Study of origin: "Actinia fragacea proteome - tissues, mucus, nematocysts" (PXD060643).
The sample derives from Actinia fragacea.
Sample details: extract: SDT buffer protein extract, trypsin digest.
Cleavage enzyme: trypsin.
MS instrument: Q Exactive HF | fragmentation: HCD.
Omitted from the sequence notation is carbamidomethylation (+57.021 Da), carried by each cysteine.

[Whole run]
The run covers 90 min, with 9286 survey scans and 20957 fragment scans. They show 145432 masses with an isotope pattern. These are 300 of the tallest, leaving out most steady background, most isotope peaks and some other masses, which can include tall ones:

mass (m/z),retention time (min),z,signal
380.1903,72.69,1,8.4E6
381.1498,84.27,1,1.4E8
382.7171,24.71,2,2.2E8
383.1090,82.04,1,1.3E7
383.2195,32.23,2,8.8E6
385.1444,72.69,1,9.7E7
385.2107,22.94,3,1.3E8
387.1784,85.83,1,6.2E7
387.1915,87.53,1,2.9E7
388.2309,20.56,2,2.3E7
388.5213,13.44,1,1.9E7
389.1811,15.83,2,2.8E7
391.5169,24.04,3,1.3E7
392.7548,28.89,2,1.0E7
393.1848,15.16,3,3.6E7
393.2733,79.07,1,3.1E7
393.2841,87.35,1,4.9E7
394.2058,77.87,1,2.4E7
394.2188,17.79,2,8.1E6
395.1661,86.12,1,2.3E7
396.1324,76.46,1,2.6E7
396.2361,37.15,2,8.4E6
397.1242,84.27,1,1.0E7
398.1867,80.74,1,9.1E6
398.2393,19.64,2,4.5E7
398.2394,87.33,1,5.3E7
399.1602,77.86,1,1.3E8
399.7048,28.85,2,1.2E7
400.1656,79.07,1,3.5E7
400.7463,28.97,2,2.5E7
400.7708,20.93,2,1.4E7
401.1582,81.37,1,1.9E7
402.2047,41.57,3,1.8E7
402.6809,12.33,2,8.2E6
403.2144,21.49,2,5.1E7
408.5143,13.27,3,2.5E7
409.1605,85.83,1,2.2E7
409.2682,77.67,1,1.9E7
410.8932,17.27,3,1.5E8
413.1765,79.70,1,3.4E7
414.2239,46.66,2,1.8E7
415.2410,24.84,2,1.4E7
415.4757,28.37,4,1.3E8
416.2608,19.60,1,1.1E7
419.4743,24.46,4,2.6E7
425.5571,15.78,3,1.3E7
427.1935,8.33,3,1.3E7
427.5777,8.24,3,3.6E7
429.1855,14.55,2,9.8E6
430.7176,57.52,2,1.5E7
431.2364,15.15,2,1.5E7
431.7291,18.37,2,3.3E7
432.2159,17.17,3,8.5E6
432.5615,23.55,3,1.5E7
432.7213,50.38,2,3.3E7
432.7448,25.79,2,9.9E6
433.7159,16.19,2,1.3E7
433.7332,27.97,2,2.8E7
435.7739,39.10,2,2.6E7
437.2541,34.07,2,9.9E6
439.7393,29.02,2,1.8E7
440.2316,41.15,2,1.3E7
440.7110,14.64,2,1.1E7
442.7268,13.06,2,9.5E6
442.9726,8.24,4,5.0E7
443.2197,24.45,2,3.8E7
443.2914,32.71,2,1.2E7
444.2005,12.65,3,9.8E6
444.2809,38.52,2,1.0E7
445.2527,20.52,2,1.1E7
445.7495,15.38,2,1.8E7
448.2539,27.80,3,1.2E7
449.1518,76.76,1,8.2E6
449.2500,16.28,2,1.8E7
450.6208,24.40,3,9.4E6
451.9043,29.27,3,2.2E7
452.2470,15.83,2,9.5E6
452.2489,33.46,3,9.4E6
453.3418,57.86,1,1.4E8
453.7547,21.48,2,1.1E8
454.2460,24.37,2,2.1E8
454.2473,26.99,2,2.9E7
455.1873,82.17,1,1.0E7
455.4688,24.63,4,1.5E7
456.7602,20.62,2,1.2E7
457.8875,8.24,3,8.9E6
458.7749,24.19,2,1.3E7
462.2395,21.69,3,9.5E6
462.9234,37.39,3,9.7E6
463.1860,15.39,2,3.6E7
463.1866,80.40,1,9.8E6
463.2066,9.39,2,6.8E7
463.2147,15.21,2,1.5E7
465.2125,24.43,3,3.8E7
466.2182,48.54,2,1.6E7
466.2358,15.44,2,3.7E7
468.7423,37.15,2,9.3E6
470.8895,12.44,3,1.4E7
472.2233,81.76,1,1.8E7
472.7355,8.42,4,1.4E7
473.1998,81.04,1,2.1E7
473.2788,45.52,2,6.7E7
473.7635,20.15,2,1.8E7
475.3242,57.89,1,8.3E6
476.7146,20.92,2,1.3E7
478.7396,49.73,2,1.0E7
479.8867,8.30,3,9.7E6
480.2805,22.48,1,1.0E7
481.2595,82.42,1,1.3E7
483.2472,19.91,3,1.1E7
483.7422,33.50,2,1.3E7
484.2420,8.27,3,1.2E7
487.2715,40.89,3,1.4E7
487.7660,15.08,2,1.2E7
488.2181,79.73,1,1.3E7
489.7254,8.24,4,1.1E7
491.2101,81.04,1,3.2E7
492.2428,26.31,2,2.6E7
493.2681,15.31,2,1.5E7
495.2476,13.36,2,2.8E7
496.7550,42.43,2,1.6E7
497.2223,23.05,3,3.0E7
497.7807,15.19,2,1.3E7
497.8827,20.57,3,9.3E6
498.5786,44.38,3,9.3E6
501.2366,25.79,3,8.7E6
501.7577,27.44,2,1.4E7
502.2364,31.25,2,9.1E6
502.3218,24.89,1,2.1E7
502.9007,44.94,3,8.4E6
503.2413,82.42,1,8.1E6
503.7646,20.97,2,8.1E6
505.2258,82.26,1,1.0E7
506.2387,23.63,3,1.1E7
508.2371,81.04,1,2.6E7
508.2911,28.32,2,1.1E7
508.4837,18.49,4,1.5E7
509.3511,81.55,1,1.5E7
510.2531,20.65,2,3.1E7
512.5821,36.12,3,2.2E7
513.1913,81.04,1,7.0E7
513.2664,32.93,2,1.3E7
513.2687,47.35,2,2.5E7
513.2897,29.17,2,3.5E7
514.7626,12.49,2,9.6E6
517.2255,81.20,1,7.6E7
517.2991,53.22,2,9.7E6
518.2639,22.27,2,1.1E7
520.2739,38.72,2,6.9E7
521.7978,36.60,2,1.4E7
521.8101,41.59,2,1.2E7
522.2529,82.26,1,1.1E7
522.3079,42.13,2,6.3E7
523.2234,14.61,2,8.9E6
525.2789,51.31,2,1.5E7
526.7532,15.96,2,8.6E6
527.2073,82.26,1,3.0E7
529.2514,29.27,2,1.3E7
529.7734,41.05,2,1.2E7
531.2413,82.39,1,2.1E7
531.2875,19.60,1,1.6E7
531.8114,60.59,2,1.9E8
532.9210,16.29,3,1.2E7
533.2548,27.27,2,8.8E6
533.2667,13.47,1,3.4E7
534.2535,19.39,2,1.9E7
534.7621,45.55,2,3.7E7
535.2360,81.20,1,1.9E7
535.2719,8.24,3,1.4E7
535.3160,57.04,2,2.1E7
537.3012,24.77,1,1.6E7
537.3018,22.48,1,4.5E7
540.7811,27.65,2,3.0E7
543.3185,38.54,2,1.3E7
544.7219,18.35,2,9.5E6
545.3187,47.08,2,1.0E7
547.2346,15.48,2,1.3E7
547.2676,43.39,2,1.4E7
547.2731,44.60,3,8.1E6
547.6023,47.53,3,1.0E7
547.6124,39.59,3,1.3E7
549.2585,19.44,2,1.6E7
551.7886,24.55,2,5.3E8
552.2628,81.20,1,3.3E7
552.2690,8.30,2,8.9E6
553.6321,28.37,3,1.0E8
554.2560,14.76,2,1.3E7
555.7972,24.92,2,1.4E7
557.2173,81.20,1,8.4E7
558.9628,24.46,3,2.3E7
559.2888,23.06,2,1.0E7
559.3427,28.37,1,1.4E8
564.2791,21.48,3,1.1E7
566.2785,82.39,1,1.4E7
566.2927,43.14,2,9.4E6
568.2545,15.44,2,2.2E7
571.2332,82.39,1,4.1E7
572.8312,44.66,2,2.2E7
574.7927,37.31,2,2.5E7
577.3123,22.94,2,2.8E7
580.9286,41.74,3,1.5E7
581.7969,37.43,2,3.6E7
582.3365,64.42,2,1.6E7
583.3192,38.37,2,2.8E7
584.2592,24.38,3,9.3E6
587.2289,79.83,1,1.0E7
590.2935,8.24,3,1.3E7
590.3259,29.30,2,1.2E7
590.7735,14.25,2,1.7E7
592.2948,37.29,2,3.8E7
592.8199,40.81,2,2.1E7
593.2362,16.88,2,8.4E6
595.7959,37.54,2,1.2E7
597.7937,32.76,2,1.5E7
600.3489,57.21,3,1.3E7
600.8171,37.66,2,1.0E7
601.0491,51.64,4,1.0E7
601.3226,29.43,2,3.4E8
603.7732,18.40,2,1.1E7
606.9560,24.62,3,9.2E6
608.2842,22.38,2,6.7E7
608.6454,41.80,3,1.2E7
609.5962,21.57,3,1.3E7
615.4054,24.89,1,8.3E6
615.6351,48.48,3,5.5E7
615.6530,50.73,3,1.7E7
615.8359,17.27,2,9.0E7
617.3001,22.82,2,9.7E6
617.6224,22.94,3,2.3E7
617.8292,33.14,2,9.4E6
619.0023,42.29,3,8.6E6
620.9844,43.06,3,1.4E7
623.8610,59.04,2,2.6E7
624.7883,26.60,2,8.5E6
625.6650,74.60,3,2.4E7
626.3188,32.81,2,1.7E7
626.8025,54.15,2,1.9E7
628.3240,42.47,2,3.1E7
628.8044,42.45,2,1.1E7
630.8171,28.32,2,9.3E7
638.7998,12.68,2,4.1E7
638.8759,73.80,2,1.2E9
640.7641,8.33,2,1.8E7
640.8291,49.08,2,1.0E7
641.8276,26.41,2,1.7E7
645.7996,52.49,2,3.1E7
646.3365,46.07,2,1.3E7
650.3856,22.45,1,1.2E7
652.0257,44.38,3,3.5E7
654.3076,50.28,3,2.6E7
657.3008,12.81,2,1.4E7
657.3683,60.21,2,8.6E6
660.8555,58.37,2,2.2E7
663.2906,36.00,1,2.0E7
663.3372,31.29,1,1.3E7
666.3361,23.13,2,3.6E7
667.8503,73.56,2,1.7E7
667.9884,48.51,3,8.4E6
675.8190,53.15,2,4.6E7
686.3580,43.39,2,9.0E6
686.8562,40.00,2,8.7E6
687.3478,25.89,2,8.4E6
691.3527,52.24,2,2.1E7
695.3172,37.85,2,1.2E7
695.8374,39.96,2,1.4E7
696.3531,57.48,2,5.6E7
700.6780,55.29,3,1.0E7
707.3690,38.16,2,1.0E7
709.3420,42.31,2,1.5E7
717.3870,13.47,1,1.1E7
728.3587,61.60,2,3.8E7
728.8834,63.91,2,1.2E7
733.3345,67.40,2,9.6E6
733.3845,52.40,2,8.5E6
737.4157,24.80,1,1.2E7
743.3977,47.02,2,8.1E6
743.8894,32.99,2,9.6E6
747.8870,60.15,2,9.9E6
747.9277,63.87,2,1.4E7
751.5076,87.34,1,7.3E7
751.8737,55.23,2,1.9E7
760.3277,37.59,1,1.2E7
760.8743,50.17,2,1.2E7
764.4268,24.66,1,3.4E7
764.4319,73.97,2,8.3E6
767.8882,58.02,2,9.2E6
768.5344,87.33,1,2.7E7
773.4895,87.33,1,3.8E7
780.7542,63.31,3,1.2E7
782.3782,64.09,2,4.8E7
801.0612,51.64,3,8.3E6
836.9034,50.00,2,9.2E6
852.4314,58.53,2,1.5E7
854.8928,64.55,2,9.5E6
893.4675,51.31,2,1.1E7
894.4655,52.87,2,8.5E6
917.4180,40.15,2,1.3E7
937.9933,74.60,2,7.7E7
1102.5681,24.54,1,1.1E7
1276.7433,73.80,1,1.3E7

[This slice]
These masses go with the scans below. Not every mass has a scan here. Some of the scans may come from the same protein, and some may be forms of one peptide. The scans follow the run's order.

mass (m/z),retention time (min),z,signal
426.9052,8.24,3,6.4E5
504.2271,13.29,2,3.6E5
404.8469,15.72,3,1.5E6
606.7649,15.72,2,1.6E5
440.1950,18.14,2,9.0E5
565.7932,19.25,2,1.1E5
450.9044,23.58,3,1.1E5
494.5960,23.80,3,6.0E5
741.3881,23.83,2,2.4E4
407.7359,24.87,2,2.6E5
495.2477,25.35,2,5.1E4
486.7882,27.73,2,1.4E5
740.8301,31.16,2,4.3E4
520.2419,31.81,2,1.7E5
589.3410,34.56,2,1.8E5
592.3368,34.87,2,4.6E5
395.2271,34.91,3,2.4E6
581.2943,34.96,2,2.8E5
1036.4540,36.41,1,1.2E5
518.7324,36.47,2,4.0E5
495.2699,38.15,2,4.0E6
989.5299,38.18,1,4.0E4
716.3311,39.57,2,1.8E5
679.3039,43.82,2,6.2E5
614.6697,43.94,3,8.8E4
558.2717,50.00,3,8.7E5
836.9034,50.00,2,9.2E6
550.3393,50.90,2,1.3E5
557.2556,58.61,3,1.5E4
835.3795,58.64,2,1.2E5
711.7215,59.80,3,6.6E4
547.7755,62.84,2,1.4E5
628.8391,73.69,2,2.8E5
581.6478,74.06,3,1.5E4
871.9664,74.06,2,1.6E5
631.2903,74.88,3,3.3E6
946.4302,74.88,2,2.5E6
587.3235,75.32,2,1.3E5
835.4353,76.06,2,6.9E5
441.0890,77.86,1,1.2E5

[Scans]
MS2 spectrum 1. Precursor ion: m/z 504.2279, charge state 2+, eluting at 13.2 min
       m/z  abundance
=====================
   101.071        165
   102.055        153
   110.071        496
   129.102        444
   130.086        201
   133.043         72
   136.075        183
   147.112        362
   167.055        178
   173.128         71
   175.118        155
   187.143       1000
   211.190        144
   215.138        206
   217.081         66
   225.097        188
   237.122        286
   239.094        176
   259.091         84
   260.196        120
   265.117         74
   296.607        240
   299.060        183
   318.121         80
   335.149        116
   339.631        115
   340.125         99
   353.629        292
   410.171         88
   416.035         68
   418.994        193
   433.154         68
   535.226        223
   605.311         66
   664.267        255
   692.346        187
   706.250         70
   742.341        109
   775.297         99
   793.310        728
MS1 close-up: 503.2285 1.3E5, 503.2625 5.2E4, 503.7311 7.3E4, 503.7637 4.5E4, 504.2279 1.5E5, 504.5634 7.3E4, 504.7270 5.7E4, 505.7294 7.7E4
Possible peptides:
- TLEEAECR (99%)
From: Tropomyosin-like (LOC116303629, A0A6P8IPS3, Actinia tenebrosa)
Peaks accounted for:
- 102.06: imm. E
- 133.04: imm. C(cam)
- 175.12: y1
- 187.14: a2
- 215.14: b2
- 318.12: y2-NH3
- 335.15: y2
- 535.23: y4
- 664.27: y5
- 775.30: y6-H2O
- 793.31: y6

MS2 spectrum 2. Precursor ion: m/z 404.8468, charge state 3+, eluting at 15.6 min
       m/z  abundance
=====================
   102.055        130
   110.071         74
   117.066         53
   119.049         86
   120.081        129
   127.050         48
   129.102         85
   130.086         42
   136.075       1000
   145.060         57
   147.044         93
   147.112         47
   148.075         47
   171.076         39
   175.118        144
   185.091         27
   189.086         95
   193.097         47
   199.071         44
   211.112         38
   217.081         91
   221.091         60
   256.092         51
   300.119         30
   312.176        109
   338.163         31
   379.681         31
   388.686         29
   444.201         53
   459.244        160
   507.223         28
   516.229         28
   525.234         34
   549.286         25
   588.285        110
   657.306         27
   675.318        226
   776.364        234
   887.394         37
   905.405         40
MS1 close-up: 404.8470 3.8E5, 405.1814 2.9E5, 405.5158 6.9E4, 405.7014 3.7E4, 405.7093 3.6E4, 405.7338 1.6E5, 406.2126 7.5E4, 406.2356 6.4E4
Possible peptides:
- YGSETSEFHR (99%)
From: Heat shock protein homolog (LOC116303828, A0A6P8ISI5, Actinia tenebrosa)
Peaks accounted for:
- 102.06: imm. E
- 110.07: imm. H
- 117.07: internal GS-CO
- 120.08: imm. F
- 127.05: internal GS-H2O
- 136.08: imm. Y
- 145.06: internal GS
- 171.08: internal TS-H2O
- 175.12: y1
- 189.09: internal TS
- 193.10: a2
- 199.07: internal SE-H2O
- 217.08: internal SE
- 221.09: b2
- 312.18: y2
- 338.16: y5++
- 379.68: y6-H2O++
- 388.69: y6++
- 444.20: y7-H2O++
- 459.24: y3
- 516.23: y9-H2O++
- 525.23: y9++
- 588.29: y4
- 657.31: y5-H2O
- 675.32: y5
- 776.36: y6
- 887.39: y7-H2O
- 905.41: y7

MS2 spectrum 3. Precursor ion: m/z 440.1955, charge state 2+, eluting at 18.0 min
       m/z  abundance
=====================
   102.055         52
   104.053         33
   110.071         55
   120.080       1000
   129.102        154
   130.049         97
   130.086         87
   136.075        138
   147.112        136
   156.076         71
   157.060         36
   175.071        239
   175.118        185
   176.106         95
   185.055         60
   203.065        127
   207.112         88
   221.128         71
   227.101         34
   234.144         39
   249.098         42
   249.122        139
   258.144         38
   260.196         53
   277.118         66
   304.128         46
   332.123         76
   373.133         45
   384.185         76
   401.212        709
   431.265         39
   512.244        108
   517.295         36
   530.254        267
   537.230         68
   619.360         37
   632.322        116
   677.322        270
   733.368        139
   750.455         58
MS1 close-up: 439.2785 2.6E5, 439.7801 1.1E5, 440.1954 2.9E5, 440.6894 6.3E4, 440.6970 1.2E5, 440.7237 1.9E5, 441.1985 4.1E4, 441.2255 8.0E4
Possible peptides:
- DSFEPER (95%)
From: Uncharacterized protein LOC116296142 (LOC116296142, A0A6P8I5C9, Actinia tenebrosa)
Peaks accounted for:
- 102.06: imm. E
- 120.08: imm. F
- 175.07: a2
- 175.12: y1
- 185.06: b2-H2O
- 203.07: b2
- 227.10: internal EP
- 249.12: internal FE-CO
- 277.12: internal FE
- 332.12: b3-H2O
- 384.19: y3-NH3
- 401.21: y3
- 512.24: y4-H2O
- 530.25: y4
- 677.32: y5

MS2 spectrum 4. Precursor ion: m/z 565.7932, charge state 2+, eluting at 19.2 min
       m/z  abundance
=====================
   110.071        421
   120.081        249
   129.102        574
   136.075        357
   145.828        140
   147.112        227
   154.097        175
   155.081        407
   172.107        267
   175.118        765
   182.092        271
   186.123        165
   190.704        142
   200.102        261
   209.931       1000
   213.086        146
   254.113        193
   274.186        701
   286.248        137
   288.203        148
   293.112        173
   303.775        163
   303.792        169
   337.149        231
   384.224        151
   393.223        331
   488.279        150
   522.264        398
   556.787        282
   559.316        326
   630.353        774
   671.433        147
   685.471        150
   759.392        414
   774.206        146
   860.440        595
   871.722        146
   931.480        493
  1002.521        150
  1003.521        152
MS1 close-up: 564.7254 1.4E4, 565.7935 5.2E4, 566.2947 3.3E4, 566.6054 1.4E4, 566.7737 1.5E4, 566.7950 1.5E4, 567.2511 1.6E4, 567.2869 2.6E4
Possible peptides:
- QAATEAAEIAR (99%)
From: MORN repeat-containing protein 4-like (LOC116289962, A0A6P8HCG5, Actinia tenebrosa)
Peaks accounted for:
- 172.11: a2
- 175.12: y1
- 182.09: b2-H2O
- 200.10: b2
- 254.11: b3-NH3
- 488.28: y4
- 556.79: precursor-H2O++
- 559.32: y5
- 630.35: y6
- 759.39: y7
- 860.44: y8
- 931.48: y9
- 1002.52: y10
- 1003.52: y10 isotope

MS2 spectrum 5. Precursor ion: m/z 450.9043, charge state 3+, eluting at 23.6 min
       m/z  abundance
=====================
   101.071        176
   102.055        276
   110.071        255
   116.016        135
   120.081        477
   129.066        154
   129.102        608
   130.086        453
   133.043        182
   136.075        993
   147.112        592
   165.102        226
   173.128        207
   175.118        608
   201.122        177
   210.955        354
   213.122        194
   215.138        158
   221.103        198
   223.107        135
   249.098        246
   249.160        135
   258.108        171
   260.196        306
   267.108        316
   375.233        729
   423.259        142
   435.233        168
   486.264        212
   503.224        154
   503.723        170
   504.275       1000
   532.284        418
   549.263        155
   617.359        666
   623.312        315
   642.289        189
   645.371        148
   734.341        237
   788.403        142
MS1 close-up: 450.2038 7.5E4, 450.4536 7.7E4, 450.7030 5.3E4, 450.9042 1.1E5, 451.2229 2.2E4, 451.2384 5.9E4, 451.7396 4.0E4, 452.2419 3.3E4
Possible peptides:
- KQYEGQLESLR (99%)
From: Charged multivesicular body protein 5 (LOC116302441, A0A6P8ILD7, Actinia tenebrosa)
Peaks accounted for:
- 101.07: imm. Q
- 102.06: imm. E
- 136.08: imm. Y
- 173.13: internal SL-CO
- 175.12: y1
- 201.12: internal SL
- 375.23: y3
- 486.26: y4-H2O
- 504.28: y4
- 549.26: b4
- 617.36: y5
- 734.34: b6

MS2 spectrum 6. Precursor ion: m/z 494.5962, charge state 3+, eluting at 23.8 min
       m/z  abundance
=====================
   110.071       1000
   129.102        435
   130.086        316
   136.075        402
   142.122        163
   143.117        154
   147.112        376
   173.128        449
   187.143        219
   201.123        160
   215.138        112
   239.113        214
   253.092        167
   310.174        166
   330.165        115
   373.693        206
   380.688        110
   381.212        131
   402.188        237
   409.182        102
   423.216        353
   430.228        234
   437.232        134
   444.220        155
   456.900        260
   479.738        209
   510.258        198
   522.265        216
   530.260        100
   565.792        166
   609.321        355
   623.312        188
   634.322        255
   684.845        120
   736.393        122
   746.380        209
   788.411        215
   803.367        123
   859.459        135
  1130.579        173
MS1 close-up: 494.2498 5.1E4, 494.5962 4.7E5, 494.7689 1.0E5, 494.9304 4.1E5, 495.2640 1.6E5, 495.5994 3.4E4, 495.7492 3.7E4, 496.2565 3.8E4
Possible peptides:
- ITHDGVLHVEAYK (99%)
From: Heat shock protein homolog (LOC116303828, A0A6P8ISI5, Actinia tenebrosa)
Peaks accounted for:
- 110.07: imm. H
- 129.10: y1-H2O
- 130.09: y1-NH3
- 136.08: imm. Y
- 147.11: y1
- 187.14: a2
- 215.14: b2
- 239.11: internal TH
- 253.09: internal HD
- 310.17: y2
- 373.69: y6++
- 381.21: y3
- 409.18: internal HDGV
- 423.22: y11+++
- 437.23: b8++
- 456.90: y12+++
- 510.26: y4
- 565.79: y10++
- 609.32: y5
- 623.31: b6
- 634.32: y11++
- 684.85: y12++
- 736.39: b7
- 746.38: y6
- 859.46: y7
- 1130.58: y10

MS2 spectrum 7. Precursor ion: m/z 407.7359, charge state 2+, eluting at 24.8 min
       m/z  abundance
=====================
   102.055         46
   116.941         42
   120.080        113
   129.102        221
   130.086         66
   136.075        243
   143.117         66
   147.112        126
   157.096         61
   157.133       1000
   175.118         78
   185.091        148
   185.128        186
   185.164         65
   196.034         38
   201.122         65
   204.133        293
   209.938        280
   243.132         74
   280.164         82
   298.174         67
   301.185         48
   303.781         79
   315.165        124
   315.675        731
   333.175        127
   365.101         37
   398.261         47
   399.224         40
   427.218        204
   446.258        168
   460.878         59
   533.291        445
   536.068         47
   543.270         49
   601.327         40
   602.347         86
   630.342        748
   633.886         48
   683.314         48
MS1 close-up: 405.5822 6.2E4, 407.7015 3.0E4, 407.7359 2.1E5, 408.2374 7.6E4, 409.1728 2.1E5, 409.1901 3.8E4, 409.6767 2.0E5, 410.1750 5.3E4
Possible peptides:
- AIPSLEGK (99%)
From: Uncharacterized protein LOC116294019 (LOC116294019, A0A6P8HLZ1, Actinia tenebrosa)
Peaks accounted for:
- 102.06: imm. E
- 129.10: y1-H2O
- 130.09: y1-NH3
- 147.11: y1
- 157.10: internal PS-CO
- 157.13: a2
- 185.09: internal PS
- 185.13: b2
- 201.12: internal SL
- 204.13: y2
- 243.13: internal LE
- 280.16: internal IPS-H2O
- 298.17: internal IPS
- 315.17: y3-H2O
- 315.68: y6++
- 333.18: y3
- 399.22: precursor-NH3++
- 427.22: internal PSLE
- 446.26: y4
- 533.29: y5
- 630.34: y6

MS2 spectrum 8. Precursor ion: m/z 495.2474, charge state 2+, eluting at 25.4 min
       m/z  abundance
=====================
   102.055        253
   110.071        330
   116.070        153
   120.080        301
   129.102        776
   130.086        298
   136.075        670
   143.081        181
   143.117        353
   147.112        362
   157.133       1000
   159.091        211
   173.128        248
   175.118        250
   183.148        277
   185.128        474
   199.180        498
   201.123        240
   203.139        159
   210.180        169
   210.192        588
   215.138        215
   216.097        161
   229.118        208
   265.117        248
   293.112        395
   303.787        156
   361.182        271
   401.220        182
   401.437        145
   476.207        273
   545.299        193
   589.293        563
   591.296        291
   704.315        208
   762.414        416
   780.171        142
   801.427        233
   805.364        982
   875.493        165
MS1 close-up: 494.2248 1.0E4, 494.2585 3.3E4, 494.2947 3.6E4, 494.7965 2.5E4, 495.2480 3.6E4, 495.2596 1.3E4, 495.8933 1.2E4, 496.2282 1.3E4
Possible peptides:
- AITDLDEGR (99%)
From: Sorbitol dehydrogenase (LOC116290256, A0A6P8HKA1, Actinia tenebrosa)
Peaks accounted for:
- 102.06: imm. E
- 157.13: a2
- 175.12: y1
- 185.13: b2
- 361.18: y3
- 476.21: y4
- 589.29: y5
- 704.32: y6
- 805.36: y7

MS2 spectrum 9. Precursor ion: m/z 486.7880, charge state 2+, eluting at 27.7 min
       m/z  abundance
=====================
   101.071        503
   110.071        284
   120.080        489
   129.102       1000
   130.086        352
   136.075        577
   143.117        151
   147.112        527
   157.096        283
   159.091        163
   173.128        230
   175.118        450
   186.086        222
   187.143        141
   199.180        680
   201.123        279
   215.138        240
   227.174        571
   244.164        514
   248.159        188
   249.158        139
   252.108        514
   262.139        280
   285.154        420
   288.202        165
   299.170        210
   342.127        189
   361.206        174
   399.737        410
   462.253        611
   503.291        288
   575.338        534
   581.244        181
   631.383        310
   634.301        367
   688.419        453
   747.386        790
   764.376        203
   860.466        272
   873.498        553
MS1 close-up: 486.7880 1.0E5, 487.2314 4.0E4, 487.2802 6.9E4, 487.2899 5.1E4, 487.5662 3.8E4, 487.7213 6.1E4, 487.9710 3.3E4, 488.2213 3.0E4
Possible peptides:
- VGQIITVDK (99%)
From: VPS35 endosomal protein sorting factor-like isoform X1 (LOC116291162, A0A6P8HEJ2, Actinia tenebrosa)
Peaks accounted for:
- 101.07: imm. Q
- 129.10: a2
- 130.09: y1-NH3
- 147.11: y1
- 157.10: b2
- 262.14: y2
- 285.15: b3
- 299.17: internal GQI
- 361.21: y3
- 399.74: y7-H2O++
- 462.25: y4
- 575.34: y5
- 688.42: y6
- 873.50: y8

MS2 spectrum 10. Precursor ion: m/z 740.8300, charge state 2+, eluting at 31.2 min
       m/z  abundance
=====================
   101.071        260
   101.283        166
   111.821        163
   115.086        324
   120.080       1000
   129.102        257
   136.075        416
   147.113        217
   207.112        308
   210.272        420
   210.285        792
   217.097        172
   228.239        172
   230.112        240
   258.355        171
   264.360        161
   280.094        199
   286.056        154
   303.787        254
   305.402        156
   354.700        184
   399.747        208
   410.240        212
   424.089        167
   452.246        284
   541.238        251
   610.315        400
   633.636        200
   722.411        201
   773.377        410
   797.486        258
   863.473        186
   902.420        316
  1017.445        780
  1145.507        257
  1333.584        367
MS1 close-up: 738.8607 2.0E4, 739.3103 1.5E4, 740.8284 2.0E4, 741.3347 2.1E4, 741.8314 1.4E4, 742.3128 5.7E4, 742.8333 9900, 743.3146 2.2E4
Possible peptides:
- FSTQDEYGTAAYK (99%)
From: Gelsolin-like protein 1 (LOC116300249, A0A6P8I8P5, Actinia tenebrosa)
Peaks accounted for:
- 101.07: imm. Q
- 120.08: imm. F
- 129.10: y1-H2O
- 136.08: imm. Y
- 147.11: y1
- 207.11: a2
- 217.10: b2-H2O
- 230.11: internal TQ
- 452.25: y4
- 610.32: y6
- 773.38: y7
- 902.42: y8
- 1017.45: y9
- 1145.51: y10
- 1333.58: y12

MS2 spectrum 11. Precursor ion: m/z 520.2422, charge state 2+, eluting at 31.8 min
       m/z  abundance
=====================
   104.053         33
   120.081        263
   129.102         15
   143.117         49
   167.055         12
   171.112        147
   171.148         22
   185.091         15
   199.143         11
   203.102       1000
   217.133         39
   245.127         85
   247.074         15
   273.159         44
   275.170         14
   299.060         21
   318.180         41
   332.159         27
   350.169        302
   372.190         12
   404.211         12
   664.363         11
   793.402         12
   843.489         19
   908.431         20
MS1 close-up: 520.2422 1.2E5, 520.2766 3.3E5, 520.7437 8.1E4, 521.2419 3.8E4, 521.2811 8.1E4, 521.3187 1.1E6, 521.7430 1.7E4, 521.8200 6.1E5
Possible peptides:
- MDEFIEGAK (95%)
From: Neurocalcin homolog isoform X1 (LOC116305731, A0A6P8IWQ5, Actinia tenebrosa)
Peaks accounted for:
- 104.05: imm. M
- 120.08: imm. F
- 129.10: y1-H2O
- 247.07: b2
- 275.17: y3
- 404.21: y4
- 664.36: y6
- 793.40: y7
- 908.43: y8

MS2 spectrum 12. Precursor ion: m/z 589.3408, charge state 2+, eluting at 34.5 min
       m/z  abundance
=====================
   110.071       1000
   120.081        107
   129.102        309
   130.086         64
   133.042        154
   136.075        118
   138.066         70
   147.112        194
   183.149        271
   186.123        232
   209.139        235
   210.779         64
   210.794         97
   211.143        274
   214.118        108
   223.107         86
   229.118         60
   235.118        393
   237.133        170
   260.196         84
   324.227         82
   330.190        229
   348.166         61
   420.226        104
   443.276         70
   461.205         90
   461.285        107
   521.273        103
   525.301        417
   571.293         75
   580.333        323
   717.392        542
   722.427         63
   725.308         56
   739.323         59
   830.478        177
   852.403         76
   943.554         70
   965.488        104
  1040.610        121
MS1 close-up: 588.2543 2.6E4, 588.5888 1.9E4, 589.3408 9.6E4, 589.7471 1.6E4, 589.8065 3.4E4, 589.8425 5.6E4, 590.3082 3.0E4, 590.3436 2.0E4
Possible peptides:
- HPLLPVTCIK (99%)
From: Gelsolin-like protein 1 (LOC116300249, A0A6P8I8P5, Actinia tenebrosa)
Peaks accounted for:
- 110.07: imm. H
- 129.10: y1-H2O
- 130.09: y1-NH3
- 133.04: imm. C(cam)
- 147.11: y1
- 183.15: internal PL-CO
- 211.14: internal PL
- 235.12: b2
- 260.20: y2
- 324.23: internal PLL
- 330.19: b3-H2O
- 420.23: y3
- 443.28: b4-H2O
- 461.29: b4
- 521.27: y4
- 580.33: precursor-H2O++
- 717.39: y6
- 830.48: y7
- 943.55: y8
- 1040.61: y9

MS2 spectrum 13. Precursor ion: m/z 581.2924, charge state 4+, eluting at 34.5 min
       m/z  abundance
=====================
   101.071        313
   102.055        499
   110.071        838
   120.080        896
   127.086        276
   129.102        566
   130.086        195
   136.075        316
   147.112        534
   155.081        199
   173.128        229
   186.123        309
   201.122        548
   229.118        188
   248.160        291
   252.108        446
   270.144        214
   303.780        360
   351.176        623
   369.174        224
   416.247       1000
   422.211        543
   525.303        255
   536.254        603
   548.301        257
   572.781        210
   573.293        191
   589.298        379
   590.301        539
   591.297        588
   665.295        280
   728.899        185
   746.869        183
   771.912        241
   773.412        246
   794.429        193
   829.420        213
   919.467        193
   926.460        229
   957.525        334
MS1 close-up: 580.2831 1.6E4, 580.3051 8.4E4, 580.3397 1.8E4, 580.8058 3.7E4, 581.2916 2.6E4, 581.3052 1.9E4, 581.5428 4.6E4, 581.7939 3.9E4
Possible peptides:
- HNVANEDSFTLHTVNVQPATK (99%)
From: Uncharacterized protein LOC116298962 (LOC116298962, A0A6P8I4C0, Actinia tenebrosa)
Peaks accounted for:
- 101.07: imm. Q
- 102.06: imm. E
- 110.07: imm. H
- 120.08: imm. F
- 129.10: y1-H2O
- 130.09: y1-NH3
- 147.11: y1
- 173.13: internal TV-CO
- 201.12: internal TV
- 248.16: y2
- 252.11: b2
- 270.14: internal PAT
- 351.18: b3
- 416.25: y4
- 422.21: b4
- 536.25: b5
- 665.30: b6
- 771.91: y14++
- 829.42: y15++
- 957.53: y9

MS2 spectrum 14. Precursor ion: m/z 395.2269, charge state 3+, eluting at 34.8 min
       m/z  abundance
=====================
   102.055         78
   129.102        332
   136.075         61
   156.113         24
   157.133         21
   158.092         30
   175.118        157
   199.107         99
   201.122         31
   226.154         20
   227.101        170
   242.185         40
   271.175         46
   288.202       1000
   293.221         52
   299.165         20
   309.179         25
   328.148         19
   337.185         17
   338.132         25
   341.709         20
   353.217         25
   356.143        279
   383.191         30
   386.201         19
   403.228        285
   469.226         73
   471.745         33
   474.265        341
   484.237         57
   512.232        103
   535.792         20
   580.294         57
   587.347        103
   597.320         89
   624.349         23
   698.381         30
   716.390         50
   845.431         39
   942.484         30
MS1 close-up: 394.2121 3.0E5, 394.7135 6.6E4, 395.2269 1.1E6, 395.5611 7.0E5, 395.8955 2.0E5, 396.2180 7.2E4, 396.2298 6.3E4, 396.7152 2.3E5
Possible peptides:
- LKPEELADLR (99%)
From: Neurocalcin homolog isoform X1 (LOC116305731, A0A6P8IWQ5, Actinia tenebrosa)
Peaks accounted for:
- 102.06: imm. E
- 158.09: y1-NH3
- 175.12: y1
- 199.11: internal PE-CO
- 226.15: internal KP
- 227.10: internal PE
- 242.19: b2
- 271.18: y2-NH3
- 288.20: y2
- 299.17: b5++
- 338.13: internal PEE-H2O
- 356.14: internal PEE
- 386.20: y3-NH3
- 403.23: y3
- 469.23: internal PEEL
- 471.75: y8++
- 474.27: y4
- 484.24: internal KPEE
- 535.79: y9++
- 580.29: b5-NH3
- 587.35: y5
- 597.32: b5
- 698.38: y6-H2O
- 716.39: y6
- 845.43: y7
- 942.48: y8

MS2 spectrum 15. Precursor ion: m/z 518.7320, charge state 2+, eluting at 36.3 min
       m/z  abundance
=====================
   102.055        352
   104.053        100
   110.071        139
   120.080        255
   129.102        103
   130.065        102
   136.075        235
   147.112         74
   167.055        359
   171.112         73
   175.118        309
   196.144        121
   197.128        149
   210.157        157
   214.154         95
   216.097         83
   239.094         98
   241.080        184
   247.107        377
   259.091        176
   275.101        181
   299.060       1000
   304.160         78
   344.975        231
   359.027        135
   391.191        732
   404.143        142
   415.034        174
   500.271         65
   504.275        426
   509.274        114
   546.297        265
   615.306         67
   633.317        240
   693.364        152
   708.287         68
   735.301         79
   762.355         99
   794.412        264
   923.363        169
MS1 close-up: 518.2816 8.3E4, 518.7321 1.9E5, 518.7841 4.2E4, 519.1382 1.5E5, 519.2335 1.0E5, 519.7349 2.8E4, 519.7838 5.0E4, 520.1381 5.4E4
Possible peptides:
- (-17.03)-QYEEISER (99%)
From: Tropomyosin-like (LOC116303629, A0A6P8IPS3, Actinia tenebrosa)
Peaks accounted for:
- 102.06: imm. E
- 136.08: imm. Y
- 175.12: y1
- 247.11: a2
- 275.10: b2
- 304.16: y2
- 391.19: y3
- 404.14: b3
- 504.28: y4
- 615.31: y5-H2O
- 633.32: y5
- 762.36: y6

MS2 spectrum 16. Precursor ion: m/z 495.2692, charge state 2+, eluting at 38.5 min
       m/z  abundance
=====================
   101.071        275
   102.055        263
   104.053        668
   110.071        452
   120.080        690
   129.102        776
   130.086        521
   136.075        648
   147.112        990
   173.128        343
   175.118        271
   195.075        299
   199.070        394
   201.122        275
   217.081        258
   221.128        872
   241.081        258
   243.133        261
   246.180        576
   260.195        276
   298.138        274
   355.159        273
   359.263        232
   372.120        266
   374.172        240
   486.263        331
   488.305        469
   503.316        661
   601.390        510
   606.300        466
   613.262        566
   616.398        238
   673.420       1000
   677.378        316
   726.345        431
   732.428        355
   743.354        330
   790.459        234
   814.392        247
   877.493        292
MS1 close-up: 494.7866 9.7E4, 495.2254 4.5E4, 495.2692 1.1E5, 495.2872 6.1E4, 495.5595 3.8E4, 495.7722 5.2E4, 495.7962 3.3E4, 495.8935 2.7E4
Possible peptides:
- QEMLEIVK (99%)
From: Neurocalcin homolog isoform X1 (LOC116305731, A0A6P8IWQ5, Actinia tenebrosa)
Peaks accounted for:
- 101.07: a1
- 102.06: imm. E
- 104.05: imm. M
- 129.10: y1-H2O
- 130.09: y1-NH3
- 147.11: y1
- 241.08: b2-NH3
- 246.18: y2
- 359.26: y3
- 372.12: b3-NH3
- 374.17: internal EML
- 486.26: precursor-H2O++
- 488.31: y4
- 601.39: y5
- 613.26: b5-H2O
- 726.35: b6-H2O
- 732.43: y6

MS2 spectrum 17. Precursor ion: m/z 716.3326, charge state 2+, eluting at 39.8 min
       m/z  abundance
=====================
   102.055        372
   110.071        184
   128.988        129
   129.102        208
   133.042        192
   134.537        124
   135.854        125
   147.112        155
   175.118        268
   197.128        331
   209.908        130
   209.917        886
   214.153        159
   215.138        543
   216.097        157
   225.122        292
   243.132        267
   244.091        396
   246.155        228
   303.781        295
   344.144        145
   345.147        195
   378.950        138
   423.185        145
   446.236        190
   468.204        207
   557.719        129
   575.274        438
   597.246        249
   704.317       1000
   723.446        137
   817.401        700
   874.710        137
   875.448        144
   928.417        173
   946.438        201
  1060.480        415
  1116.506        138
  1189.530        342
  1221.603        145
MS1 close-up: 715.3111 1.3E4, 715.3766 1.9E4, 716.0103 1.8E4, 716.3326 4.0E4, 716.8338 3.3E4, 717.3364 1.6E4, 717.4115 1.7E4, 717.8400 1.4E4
Possible peptides:
- ELENELEEAEAR (99%)
From: Tropomyosin-like (LOC116303629, A0A6P8IPS3, Actinia tenebrosa)
Peaks accounted for:
- 102.06: a1
- 175.12: y1
- 215.14: a2
- 216.10: internal EN-CO
- 225.12: b2-H2O
- 243.13: b2
- 244.09: internal EN
- 246.16: y2
- 344.14: y6-NH3++
- 446.24: y4
- 468.20: b4-H2O
- 575.27: y5
- 597.25: b5-H2O
- 704.32: y6
- 817.40: y7
- 946.44: y8
- 1060.48: y9
- 1189.53: y10

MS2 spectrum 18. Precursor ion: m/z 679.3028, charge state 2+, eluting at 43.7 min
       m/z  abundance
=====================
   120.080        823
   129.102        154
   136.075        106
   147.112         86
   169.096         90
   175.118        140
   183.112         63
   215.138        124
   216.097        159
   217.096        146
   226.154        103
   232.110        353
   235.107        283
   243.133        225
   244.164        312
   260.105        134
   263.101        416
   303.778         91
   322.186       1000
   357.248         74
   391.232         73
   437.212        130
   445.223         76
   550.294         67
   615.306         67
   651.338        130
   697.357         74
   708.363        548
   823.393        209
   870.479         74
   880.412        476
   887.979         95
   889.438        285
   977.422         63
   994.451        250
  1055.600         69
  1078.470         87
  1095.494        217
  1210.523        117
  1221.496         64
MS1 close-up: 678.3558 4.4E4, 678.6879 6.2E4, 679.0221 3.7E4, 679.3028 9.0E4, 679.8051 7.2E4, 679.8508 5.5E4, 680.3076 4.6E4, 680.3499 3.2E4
Possible peptides:
- FDTNGDGTIDFR (99%)
From: Neurocalcin homolog isoform X1 (LOC116305731, A0A6P8IWQ5, Actinia tenebrosa)
Peaks accounted for:
- 120.08: imm. F
- 175.12: y1
- 215.14: internal TI
- 216.10: internal TN
- 235.11: a2
- 263.10: b2
- 322.19: y2
- 437.21: y3
- 550.29: y4
- 651.34: y5
- 708.36: y6
- 823.39: y7
- 880.41: y8
- 977.42: y9-NH3
- 994.45: y9
- 1078.47: y10-NH3
- 1095.49: y10
- 1210.52: y11

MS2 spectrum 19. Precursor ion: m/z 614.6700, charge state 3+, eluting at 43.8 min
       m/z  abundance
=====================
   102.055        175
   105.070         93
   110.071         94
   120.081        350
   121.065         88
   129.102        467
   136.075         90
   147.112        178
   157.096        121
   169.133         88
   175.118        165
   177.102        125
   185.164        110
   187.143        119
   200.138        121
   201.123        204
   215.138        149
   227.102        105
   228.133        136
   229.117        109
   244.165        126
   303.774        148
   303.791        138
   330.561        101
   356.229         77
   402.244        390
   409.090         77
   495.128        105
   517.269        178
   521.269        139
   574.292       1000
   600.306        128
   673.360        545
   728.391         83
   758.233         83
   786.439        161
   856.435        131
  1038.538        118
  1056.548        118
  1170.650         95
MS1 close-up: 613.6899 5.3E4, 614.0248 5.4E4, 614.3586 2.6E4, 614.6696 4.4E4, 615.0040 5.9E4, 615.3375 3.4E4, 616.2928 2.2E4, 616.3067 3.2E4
Possible peptides:
- VKQLEEEVTLVGN(+0.98)NLR (95%)
From: Tropomyosin-like (LOC116303629, A0A6P8IPS3, Actinia tenebrosa)
Peaks accounted for:
- 102.06: imm. E
- 129.10: internal VG-CO
- 157.10: internal VG
- 175.12: y1
- 187.14: internal TL-CO
- 200.14: internal NL-CO
- 201.12: internal VT
- 215.14: internal TL
- 228.13: internal NL
- 229.12: internal EV
- 356.23: b3
- 402.24: y3
- 517.27: y4
- 574.29: y5
- 673.36: y6
- 786.44: y7
- 856.44: b7
- 1038.54: b9-H2O
- 1056.55: b9

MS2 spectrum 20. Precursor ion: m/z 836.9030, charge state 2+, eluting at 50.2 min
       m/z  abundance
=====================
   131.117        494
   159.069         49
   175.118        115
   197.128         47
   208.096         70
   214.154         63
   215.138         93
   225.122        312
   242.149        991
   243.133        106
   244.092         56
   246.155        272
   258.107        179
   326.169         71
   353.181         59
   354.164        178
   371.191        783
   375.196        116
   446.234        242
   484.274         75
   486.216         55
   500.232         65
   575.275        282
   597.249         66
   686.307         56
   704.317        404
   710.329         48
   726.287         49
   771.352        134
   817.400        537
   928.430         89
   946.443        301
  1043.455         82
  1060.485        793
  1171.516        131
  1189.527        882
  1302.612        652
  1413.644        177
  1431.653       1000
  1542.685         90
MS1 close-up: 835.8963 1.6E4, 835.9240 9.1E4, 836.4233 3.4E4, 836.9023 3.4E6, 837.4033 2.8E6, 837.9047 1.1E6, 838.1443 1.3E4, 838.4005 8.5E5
Against scan 17, the neutral mass is about 241.14 Da heavier. The peaks in common include that scan's y2, y4, y5, y6, y7, y8, y9 and y10. Shifted by that mass: scan 17's b2 to 484.27 (b4 here).
Possible peptides:
- LQELENELEEAEAR (99%)
From: Tropomyosin-like (LOC116303629, A0A6P8IPS3, Actinia tenebrosa)
Peaks accounted for:
- 175.12: y1
- 214.15: a2
- 215.14: internal EL-CO
- 225.12: b2-NH3
- 242.15: b2
- 243.13: internal EL
- 244.09: internal EN
- 246.16: y2
- 258.11: internal QE
- 353.18: b3-H2O
- 354.16: b3-NH3
- 371.19: b3
- 375.20: y3
- 446.23: y4
- 484.27: b4
- 486.22: internal ELEN
- 500.23: internal QELE
- 575.28: y5
- 686.31: y6-H2O
- 704.32: y6
- 710.33: b6-NH3
- 771.35: y13-H2O++
- 817.40: y7
- 928.43: y8-H2O
- 946.44: y8
- 1043.46: y9-NH3
- 1060.49: y9
- 1171.52: y10-H2O
- 1189.53: y10
- 1302.61: y11
- 1413.64: y12-H2O
- 1431.65: y12
- 1542.69: y13-NH3

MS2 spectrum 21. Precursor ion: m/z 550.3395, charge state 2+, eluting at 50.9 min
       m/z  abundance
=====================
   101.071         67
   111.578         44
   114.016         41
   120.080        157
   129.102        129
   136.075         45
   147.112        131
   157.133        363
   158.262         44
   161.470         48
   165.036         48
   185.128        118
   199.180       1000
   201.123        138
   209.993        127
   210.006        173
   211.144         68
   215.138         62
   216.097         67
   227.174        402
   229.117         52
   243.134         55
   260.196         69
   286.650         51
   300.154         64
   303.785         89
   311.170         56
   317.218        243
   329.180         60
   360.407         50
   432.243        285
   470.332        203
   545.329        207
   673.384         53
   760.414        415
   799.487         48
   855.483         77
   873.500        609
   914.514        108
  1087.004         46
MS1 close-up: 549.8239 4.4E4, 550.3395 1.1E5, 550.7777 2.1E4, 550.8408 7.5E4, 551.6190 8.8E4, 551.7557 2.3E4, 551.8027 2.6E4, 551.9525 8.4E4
Possible peptides:
- LILSQLN(+0.98)GLK (99%)
From: Nck-associated protein 1 homolog isoform X2 (LOC116294716, A0A6P8I037, Actinia tenebrosa)
Peaks accounted for:
- 101.07: imm. Q
- 129.10: y1-H2O
- 147.11: y1
- 199.18: a2
- 201.12: internal LS
- 216.10: internal SQ
- 227.17: b2
- 229.12: internal LN(+0.98)
- 260.20: y2
- 311.17: internal LSQ-H2O
- 317.22: y3
- 329.18: internal LSQ
- 432.24: y4
- 545.33: y5
- 673.38: y6
- 760.41: y7
- 855.48: y8-H2O
- 873.50: y8

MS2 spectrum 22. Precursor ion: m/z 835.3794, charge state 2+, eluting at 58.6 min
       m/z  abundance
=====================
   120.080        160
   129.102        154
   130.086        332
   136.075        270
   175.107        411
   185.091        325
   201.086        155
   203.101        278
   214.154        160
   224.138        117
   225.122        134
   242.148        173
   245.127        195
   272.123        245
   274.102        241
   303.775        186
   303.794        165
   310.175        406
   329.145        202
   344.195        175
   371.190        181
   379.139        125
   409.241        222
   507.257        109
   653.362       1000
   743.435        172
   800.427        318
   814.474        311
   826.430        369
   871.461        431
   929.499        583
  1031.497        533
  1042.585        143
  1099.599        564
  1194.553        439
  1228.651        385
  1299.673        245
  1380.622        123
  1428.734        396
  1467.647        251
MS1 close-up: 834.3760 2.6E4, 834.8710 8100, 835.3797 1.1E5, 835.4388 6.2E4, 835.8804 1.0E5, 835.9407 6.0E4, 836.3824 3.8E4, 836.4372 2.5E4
Possible peptides:
- TTSGEYCAFPFVYK (99%)
From: Epididymal sperm-binding protein 1-like (LOC116287957, A0A6P8HCV8, Actinia tenebrosa)
Peaks accounted for:
- 120.08: imm. F
- 129.10: y1-H2O
- 130.09: y1-NH3
- 136.08: imm. Y
- 175.11: a2
- 185.09: b2-H2O
- 203.10: b2
- 245.13: internal FP
- 272.12: b3-H2O
- 274.10: internal SGE
- 310.18: y2
- 329.15: b4-H2O
- 344.20: internal PFV
- 379.14: internal CAF
- 409.24: y3
- 507.26: internal PFVY
- 653.36: y5
- 800.43: y6
- 871.46: y7
- 1031.50: y8
- 1194.55: y9
- 1380.62: y11
- 1467.65: y12

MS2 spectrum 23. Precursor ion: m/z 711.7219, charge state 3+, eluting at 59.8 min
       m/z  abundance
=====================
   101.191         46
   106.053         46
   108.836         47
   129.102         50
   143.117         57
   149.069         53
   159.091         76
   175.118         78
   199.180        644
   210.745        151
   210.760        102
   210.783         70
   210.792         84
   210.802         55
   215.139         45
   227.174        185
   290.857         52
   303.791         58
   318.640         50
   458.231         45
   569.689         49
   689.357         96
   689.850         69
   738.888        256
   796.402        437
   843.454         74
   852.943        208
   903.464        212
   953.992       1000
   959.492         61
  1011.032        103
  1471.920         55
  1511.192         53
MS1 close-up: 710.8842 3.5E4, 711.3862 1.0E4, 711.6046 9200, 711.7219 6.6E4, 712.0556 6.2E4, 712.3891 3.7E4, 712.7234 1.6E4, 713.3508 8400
Possible peptides:
- LITTLDVTNYRPEEISLR (90%)
From: Heat shock protein homolog (LOC116303828, A0A6P8ISI5, Actinia tenebrosa)
Peaks accounted for:
- 175.12: y1
- 199.18: a2
- 215.14: internal IT
- 227.17: b2
- 689.36: y11++
- 738.89: y12++
- 796.40: y13++
- 843.45: y7
- 852.94: y14++
- 903.46: y15++
- 953.99: y16++

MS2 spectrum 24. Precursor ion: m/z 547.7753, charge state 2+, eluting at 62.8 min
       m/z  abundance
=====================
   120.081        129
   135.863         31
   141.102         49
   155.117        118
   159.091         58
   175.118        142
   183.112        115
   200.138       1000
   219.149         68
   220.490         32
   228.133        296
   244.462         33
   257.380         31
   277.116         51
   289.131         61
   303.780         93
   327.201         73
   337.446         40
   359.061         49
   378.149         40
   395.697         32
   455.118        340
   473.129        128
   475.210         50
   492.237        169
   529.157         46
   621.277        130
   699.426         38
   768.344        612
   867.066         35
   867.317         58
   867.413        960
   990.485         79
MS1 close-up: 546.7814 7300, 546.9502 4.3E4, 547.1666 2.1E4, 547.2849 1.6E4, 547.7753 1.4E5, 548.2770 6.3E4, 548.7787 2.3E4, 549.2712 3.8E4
Possible peptides:
- NIVFEWMR (99%)
From: Nck-associated protein 1 homolog isoform X2 (LOC116294716, A0A6P8I037, Actinia tenebrosa)
Peaks accounted for:
- 120.08: imm. F
- 159.09: imm. W
- 175.12: y1
- 200.14: a2
- 228.13: b2
- 277.12: internal FE
- 289.13: y2-NH3
- 327.20: b3
- 475.21: y3-NH3
- 492.24: y3
- 621.28: y4
- 768.34: y5
- 867.41: y6

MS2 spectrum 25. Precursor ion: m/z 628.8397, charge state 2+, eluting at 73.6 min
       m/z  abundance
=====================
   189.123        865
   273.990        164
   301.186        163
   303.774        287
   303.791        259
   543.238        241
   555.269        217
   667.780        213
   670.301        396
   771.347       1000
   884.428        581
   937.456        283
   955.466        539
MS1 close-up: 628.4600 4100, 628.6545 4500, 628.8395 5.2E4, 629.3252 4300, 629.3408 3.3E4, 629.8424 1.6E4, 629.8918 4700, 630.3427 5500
Possible peptides:
- TPTQDLDIALLG (90%)
From: Heat shock protein homolog (LOC116303828, A0A6P8ISI5, Actinia tenebrosa)
Peaks accounted for:
- 189.12: y2
- 543.24: b5
- 670.30: internal PTQDLD
- 771.35: b7
- 884.43: b8
- 937.46: b9-H2O
- 955.47: b9

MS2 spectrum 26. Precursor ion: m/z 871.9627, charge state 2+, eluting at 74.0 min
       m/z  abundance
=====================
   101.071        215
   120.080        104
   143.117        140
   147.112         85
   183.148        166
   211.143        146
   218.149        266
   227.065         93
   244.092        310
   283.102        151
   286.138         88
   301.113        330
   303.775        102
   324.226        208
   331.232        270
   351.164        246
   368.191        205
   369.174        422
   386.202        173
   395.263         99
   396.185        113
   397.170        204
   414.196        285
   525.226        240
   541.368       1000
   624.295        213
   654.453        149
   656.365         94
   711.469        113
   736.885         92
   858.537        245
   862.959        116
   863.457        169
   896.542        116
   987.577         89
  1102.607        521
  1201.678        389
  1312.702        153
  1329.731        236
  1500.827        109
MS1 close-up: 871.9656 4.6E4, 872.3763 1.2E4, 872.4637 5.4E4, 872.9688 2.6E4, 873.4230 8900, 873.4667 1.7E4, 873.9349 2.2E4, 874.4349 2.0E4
Possible peptides:
- QDGIQVDEFGLPILAK (90%)
From: Charged multivesicular body protein 5 (LOC116302441, A0A6P8ILD7, Actinia tenebrosa)
Peaks accounted for:
- 101.07: a1
- 120.08: imm. F
- 147.11: y1
- 183.15: internal LP-CO
- 211.14: internal LP
- 218.15: y2
- 227.07: b2-NH3
- 244.09: b2
- 283.10: b3-H2O
- 286.14: internal DGI
- 301.11: b3
- 324.23: internal LPI
- 331.23: y3
- 386.20: a4
- 395.26: internal PILA
- 396.19: b4-H2O
- 397.17: b4-NH3
- 414.20: b4
- 525.23: b5-NH3
- 541.37: y5
- 624.30: b6-NH3
- 654.45: y6
- 656.37: y12-H2O++
- 711.47: y7
- 858.54: y8
- 862.96: precursor-H2O++
- 863.46: precursor-NH3++
- 987.58: y9
- 1102.61: y10
- 1201.68: y11
- 1312.70: y12-NH3
- 1329.73: y12

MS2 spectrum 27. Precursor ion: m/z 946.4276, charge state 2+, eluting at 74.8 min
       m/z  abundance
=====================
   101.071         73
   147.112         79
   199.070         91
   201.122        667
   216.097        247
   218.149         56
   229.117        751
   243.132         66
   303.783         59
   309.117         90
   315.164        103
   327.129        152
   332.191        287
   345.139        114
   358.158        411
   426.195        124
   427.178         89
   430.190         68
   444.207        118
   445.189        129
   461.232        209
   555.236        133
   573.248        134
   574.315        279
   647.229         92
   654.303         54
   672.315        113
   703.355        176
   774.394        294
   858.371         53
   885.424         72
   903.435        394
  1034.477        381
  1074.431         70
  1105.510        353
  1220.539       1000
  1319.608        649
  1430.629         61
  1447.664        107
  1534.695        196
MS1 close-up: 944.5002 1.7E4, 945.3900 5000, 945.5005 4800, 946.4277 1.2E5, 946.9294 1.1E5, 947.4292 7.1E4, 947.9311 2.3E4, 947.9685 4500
Possible peptides:
- DLESQVDAMEAELENAK (99%)
From: Tropomyosin-like (LOC116303629, A0A6P8IPS3, Actinia tenebrosa)
Peaks accounted for:
- 101.07: imm. Q
- 147.11: y1
- 201.12: a2
- 216.10: internal SQ
- 218.15: y2
- 229.12: b2
- 243.13: internal LE
- 315.16: y3-NH3
- 327.13: internal ESQ-H2O
- 332.19: y3
- 345.14: internal ESQ
- 358.16: b3
- 427.18: b4-H2O
- 430.19: internal SQVD
- 444.21: y4-NH3
- 445.19: b4
- 461.23: y4
- 555.24: b5-H2O
- 573.25: b5
- 574.32: y5
- 654.30: b6-H2O
- 672.32: b6
- 703.36: y6
- 774.39: y7
- 858.37: b8
- 885.42: y8-H2O
- 903.44: y8
- 1034.48: y9
- 1105.51: y10
- 1220.54: y11
- 1319.61: y12
- 1430.63: y13-NH3
- 1447.66: y13
- 1534.70: y14

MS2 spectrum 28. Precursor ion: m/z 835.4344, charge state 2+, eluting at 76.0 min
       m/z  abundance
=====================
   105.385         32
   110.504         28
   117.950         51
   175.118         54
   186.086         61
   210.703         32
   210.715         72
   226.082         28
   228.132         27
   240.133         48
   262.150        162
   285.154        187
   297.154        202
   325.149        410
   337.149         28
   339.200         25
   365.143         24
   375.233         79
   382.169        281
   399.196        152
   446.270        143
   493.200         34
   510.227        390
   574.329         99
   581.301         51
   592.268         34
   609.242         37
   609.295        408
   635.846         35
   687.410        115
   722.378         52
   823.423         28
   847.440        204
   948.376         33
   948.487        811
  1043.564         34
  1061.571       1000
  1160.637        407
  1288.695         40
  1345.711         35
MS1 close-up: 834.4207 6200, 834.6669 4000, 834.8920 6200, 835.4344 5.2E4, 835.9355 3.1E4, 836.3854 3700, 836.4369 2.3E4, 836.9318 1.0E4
Possible peptides:
- (-17.03)-QNVGQVITCLQALSR (99%)
From: Myophilin-like isoform X1 (LOC116302598, A0A6P8IMJ4, Actinia tenebrosa)
Peaks accounted for:
- 175.12: y1
- 186.09: internal GQ
- 226.08: b2
- 228.13: internal QV
- 262.15: y2
- 285.15: internal VGQ
- 297.15: a3
- 325.15: b3
- 365.14: b4-NH3
- 375.23: y3
- 382.17: b4
- 399.20: internal NVGQ
- 446.27: y4
- 493.20: b5-NH3
- 510.23: b5
- 574.33: y5
- 581.30: a6
- 592.27: b6-NH3
- 609.30: b6
- 635.85: y11-H2O++
- 687.41: y6
- 722.38: b7
- 823.42: b8
- 847.44: y7
- 948.49: y8
- 1043.56: y9-H2O
- 1061.57: y9
- 1160.64: y10
- 1288.70: y11
- 1345.71: y12

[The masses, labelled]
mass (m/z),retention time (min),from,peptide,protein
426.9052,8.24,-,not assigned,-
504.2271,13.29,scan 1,TLEEAECR,Tropomyosin-like (A0A6P8IPS3)
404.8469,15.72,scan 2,YGSETSEFHR,Heat shock protein homolog (A0A6P8ISI5)
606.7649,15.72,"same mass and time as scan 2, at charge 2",YGSETSEFHR,Heat shock protein homolog (A0A6P8ISI5)
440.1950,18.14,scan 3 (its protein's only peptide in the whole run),DSFEPER,Uncharacterized protein LOC116296142 (A0A6P8I5C9) (rests on one peptide)
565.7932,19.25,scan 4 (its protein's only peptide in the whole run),QAATEAAEIAR,MORN repeat-containing protein 4-like (A0A6P8HCG5) (rests on one peptide)
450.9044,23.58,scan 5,KQYEGQLESLR,Charged multivesicular body protein 5 (A0A6P8ILD7)
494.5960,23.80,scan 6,ITHDGVLHVEAYK,Heat shock protein homolog (A0A6P8ISI5)
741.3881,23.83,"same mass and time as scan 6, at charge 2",ITHDGVLHVEAYK,Heat shock protein homolog (A0A6P8ISI5)
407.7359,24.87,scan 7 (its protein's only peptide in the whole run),AIPSLEGK,Uncharacterized protein LOC116294019 (A0A6P8HLZ1) (rests on one peptide)
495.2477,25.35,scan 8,AITDLDEGR,Sorbitol dehydrogenase (A0A6P8HKA1)
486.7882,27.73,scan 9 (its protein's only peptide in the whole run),VGQIITVDK,VPS35 endosomal protein sorting factor-like isoform X1 (A0A6P8HEJ2) (rests on one peptide)
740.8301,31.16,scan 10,FSTQDEYGTAAYK,Gelsolin-like protein 1 (A0A6P8I8P5)
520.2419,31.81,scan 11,MDEFIEGAK,Neurocalcin homolog isoform X1 (A0A6P8IWQ5)
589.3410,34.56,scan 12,HPLLPVTCIK,Gelsolin-like protein 1 (A0A6P8I8P5)
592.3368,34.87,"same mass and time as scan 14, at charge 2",LKPEELADLR,Neurocalcin homolog isoform X1 (A0A6P8IWQ5)
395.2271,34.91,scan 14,LKPEELADLR,Neurocalcin homolog isoform X1 (A0A6P8IWQ5)
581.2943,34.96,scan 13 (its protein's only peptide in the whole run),HNVANEDSFTLHTVNVQPATK,Uncharacterized protein LOC116298962 (A0A6P8I4C0) (rests on one peptide)
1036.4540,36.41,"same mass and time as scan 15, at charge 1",(-17.03)-QYEEISER,Tropomyosin-like (A0A6P8IPS3)
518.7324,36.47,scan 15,(-17.03)-QYEEISER,Tropomyosin-like (A0A6P8IPS3)
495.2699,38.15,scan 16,QEMLEIVK,Neurocalcin homolog isoform X1 (A0A6P8IWQ5)
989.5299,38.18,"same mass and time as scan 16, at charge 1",QEMLEIVK,Neurocalcin homolog isoform X1 (A0A6P8IWQ5)
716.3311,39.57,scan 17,ELENELEEAEAR,Tropomyosin-like (A0A6P8IPS3)
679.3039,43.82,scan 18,FDTNGDGTIDFR,Neurocalcin homolog isoform X1 (A0A6P8IWQ5)
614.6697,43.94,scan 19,VKQLEEEVTLVGN(+0.98)NLR,Tropomyosin-like (A0A6P8IPS3)
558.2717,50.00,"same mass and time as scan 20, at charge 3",LQELENELEEAEAR,Tropomyosin-like (A0A6P8IPS3)
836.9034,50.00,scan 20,LQELENELEEAEAR,Tropomyosin-like (A0A6P8IPS3)
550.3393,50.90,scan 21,LILSQLN(+0.98)GLK,Nck-associated protein 1 homolog isoform X2 (A0A6P8I037)
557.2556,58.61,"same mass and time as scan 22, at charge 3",TTSGEYCAFPFVYK,Epididymal sperm-binding protein 1-like (A0A6P8HCV8)
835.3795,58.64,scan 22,TTSGEYCAFPFVYK,Epididymal sperm-binding protein 1-like (A0A6P8HCV8)
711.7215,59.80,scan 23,LITTLDVTNYRPEEISLR,Heat shock protein homolog (A0A6P8ISI5)
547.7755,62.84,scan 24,NIVFEWMR,Nck-associated protein 1 homolog isoform X2 (A0A6P8I037)
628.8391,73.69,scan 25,TPTQDLDIALLG,Heat shock protein homolog (A0A6P8ISI5)
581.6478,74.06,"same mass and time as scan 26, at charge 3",QDGIQVDEFGLPILAK,Charged multivesicular body protein 5 (A0A6P8ILD7)
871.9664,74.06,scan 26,QDGIQVDEFGLPILAK,Charged multivesicular body protein 5 (A0A6P8ILD7)
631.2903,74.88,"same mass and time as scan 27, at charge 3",DLESQVDAMEAELENAK,Tropomyosin-like (A0A6P8IPS3)
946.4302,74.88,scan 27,DLESQVDAMEAELENAK,Tropomyosin-like (A0A6P8IPS3)
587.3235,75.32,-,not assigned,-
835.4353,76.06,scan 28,(-17.03)-QNVGQVITCLQALSR,Myophilin-like isoform X1 (A0A6P8IMJ4)
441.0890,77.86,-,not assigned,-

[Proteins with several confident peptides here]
- Scans 1, 15, 17, 19, 20 and 27: 6 peptides of Tropomyosin-like (LOC116303629, A0A6P8IPS3, Actinia tenebrosa). These scans cover residues 14-21, 119-140, 148-163 and 206-222 of its 242 residues.
- Scans 2, 6, 23 and 25: 4 peptides of Heat shock protein homolog (LOC116303828, A0A6P8ISI5, Actinia tenebrosa). These scans cover residues 7-24, 42-51 and 68-92 of its 196 residues.
- Scans 5 and 26: 2 peptides of Charged multivesicular body protein 5 (LOC116302441, A0A6P8ILD7, Actinia tenebrosa). These scans cover residues 73-83 and 208-223 of its 224 residues.
- Scans 10 and 12: 2 peptides of Gelsolin-like protein 1 (LOC116300249, A0A6P8I8P5, Actinia tenebrosa). These scans cover residues 98-110 and 345-354 of its 366 residues.
- Scans 11, 14, 16 and 18: 4 peptides of Neurocalcin homolog isoform X1 (LOC116305731, A0A6P8IWQ5, Actinia tenebrosa). These scans cover residues 8-17, 72-83, 119-126 and 166-174 of its 193 residues.
- Scans 21 and 24: 2 peptides of Nck-associated protein 1 homolog isoform X2 (LOC116294716, A0A6P8I037, Actinia tenebrosa). These scans cover residues 1039-1048 and 1190-1197 of its 1436 residues.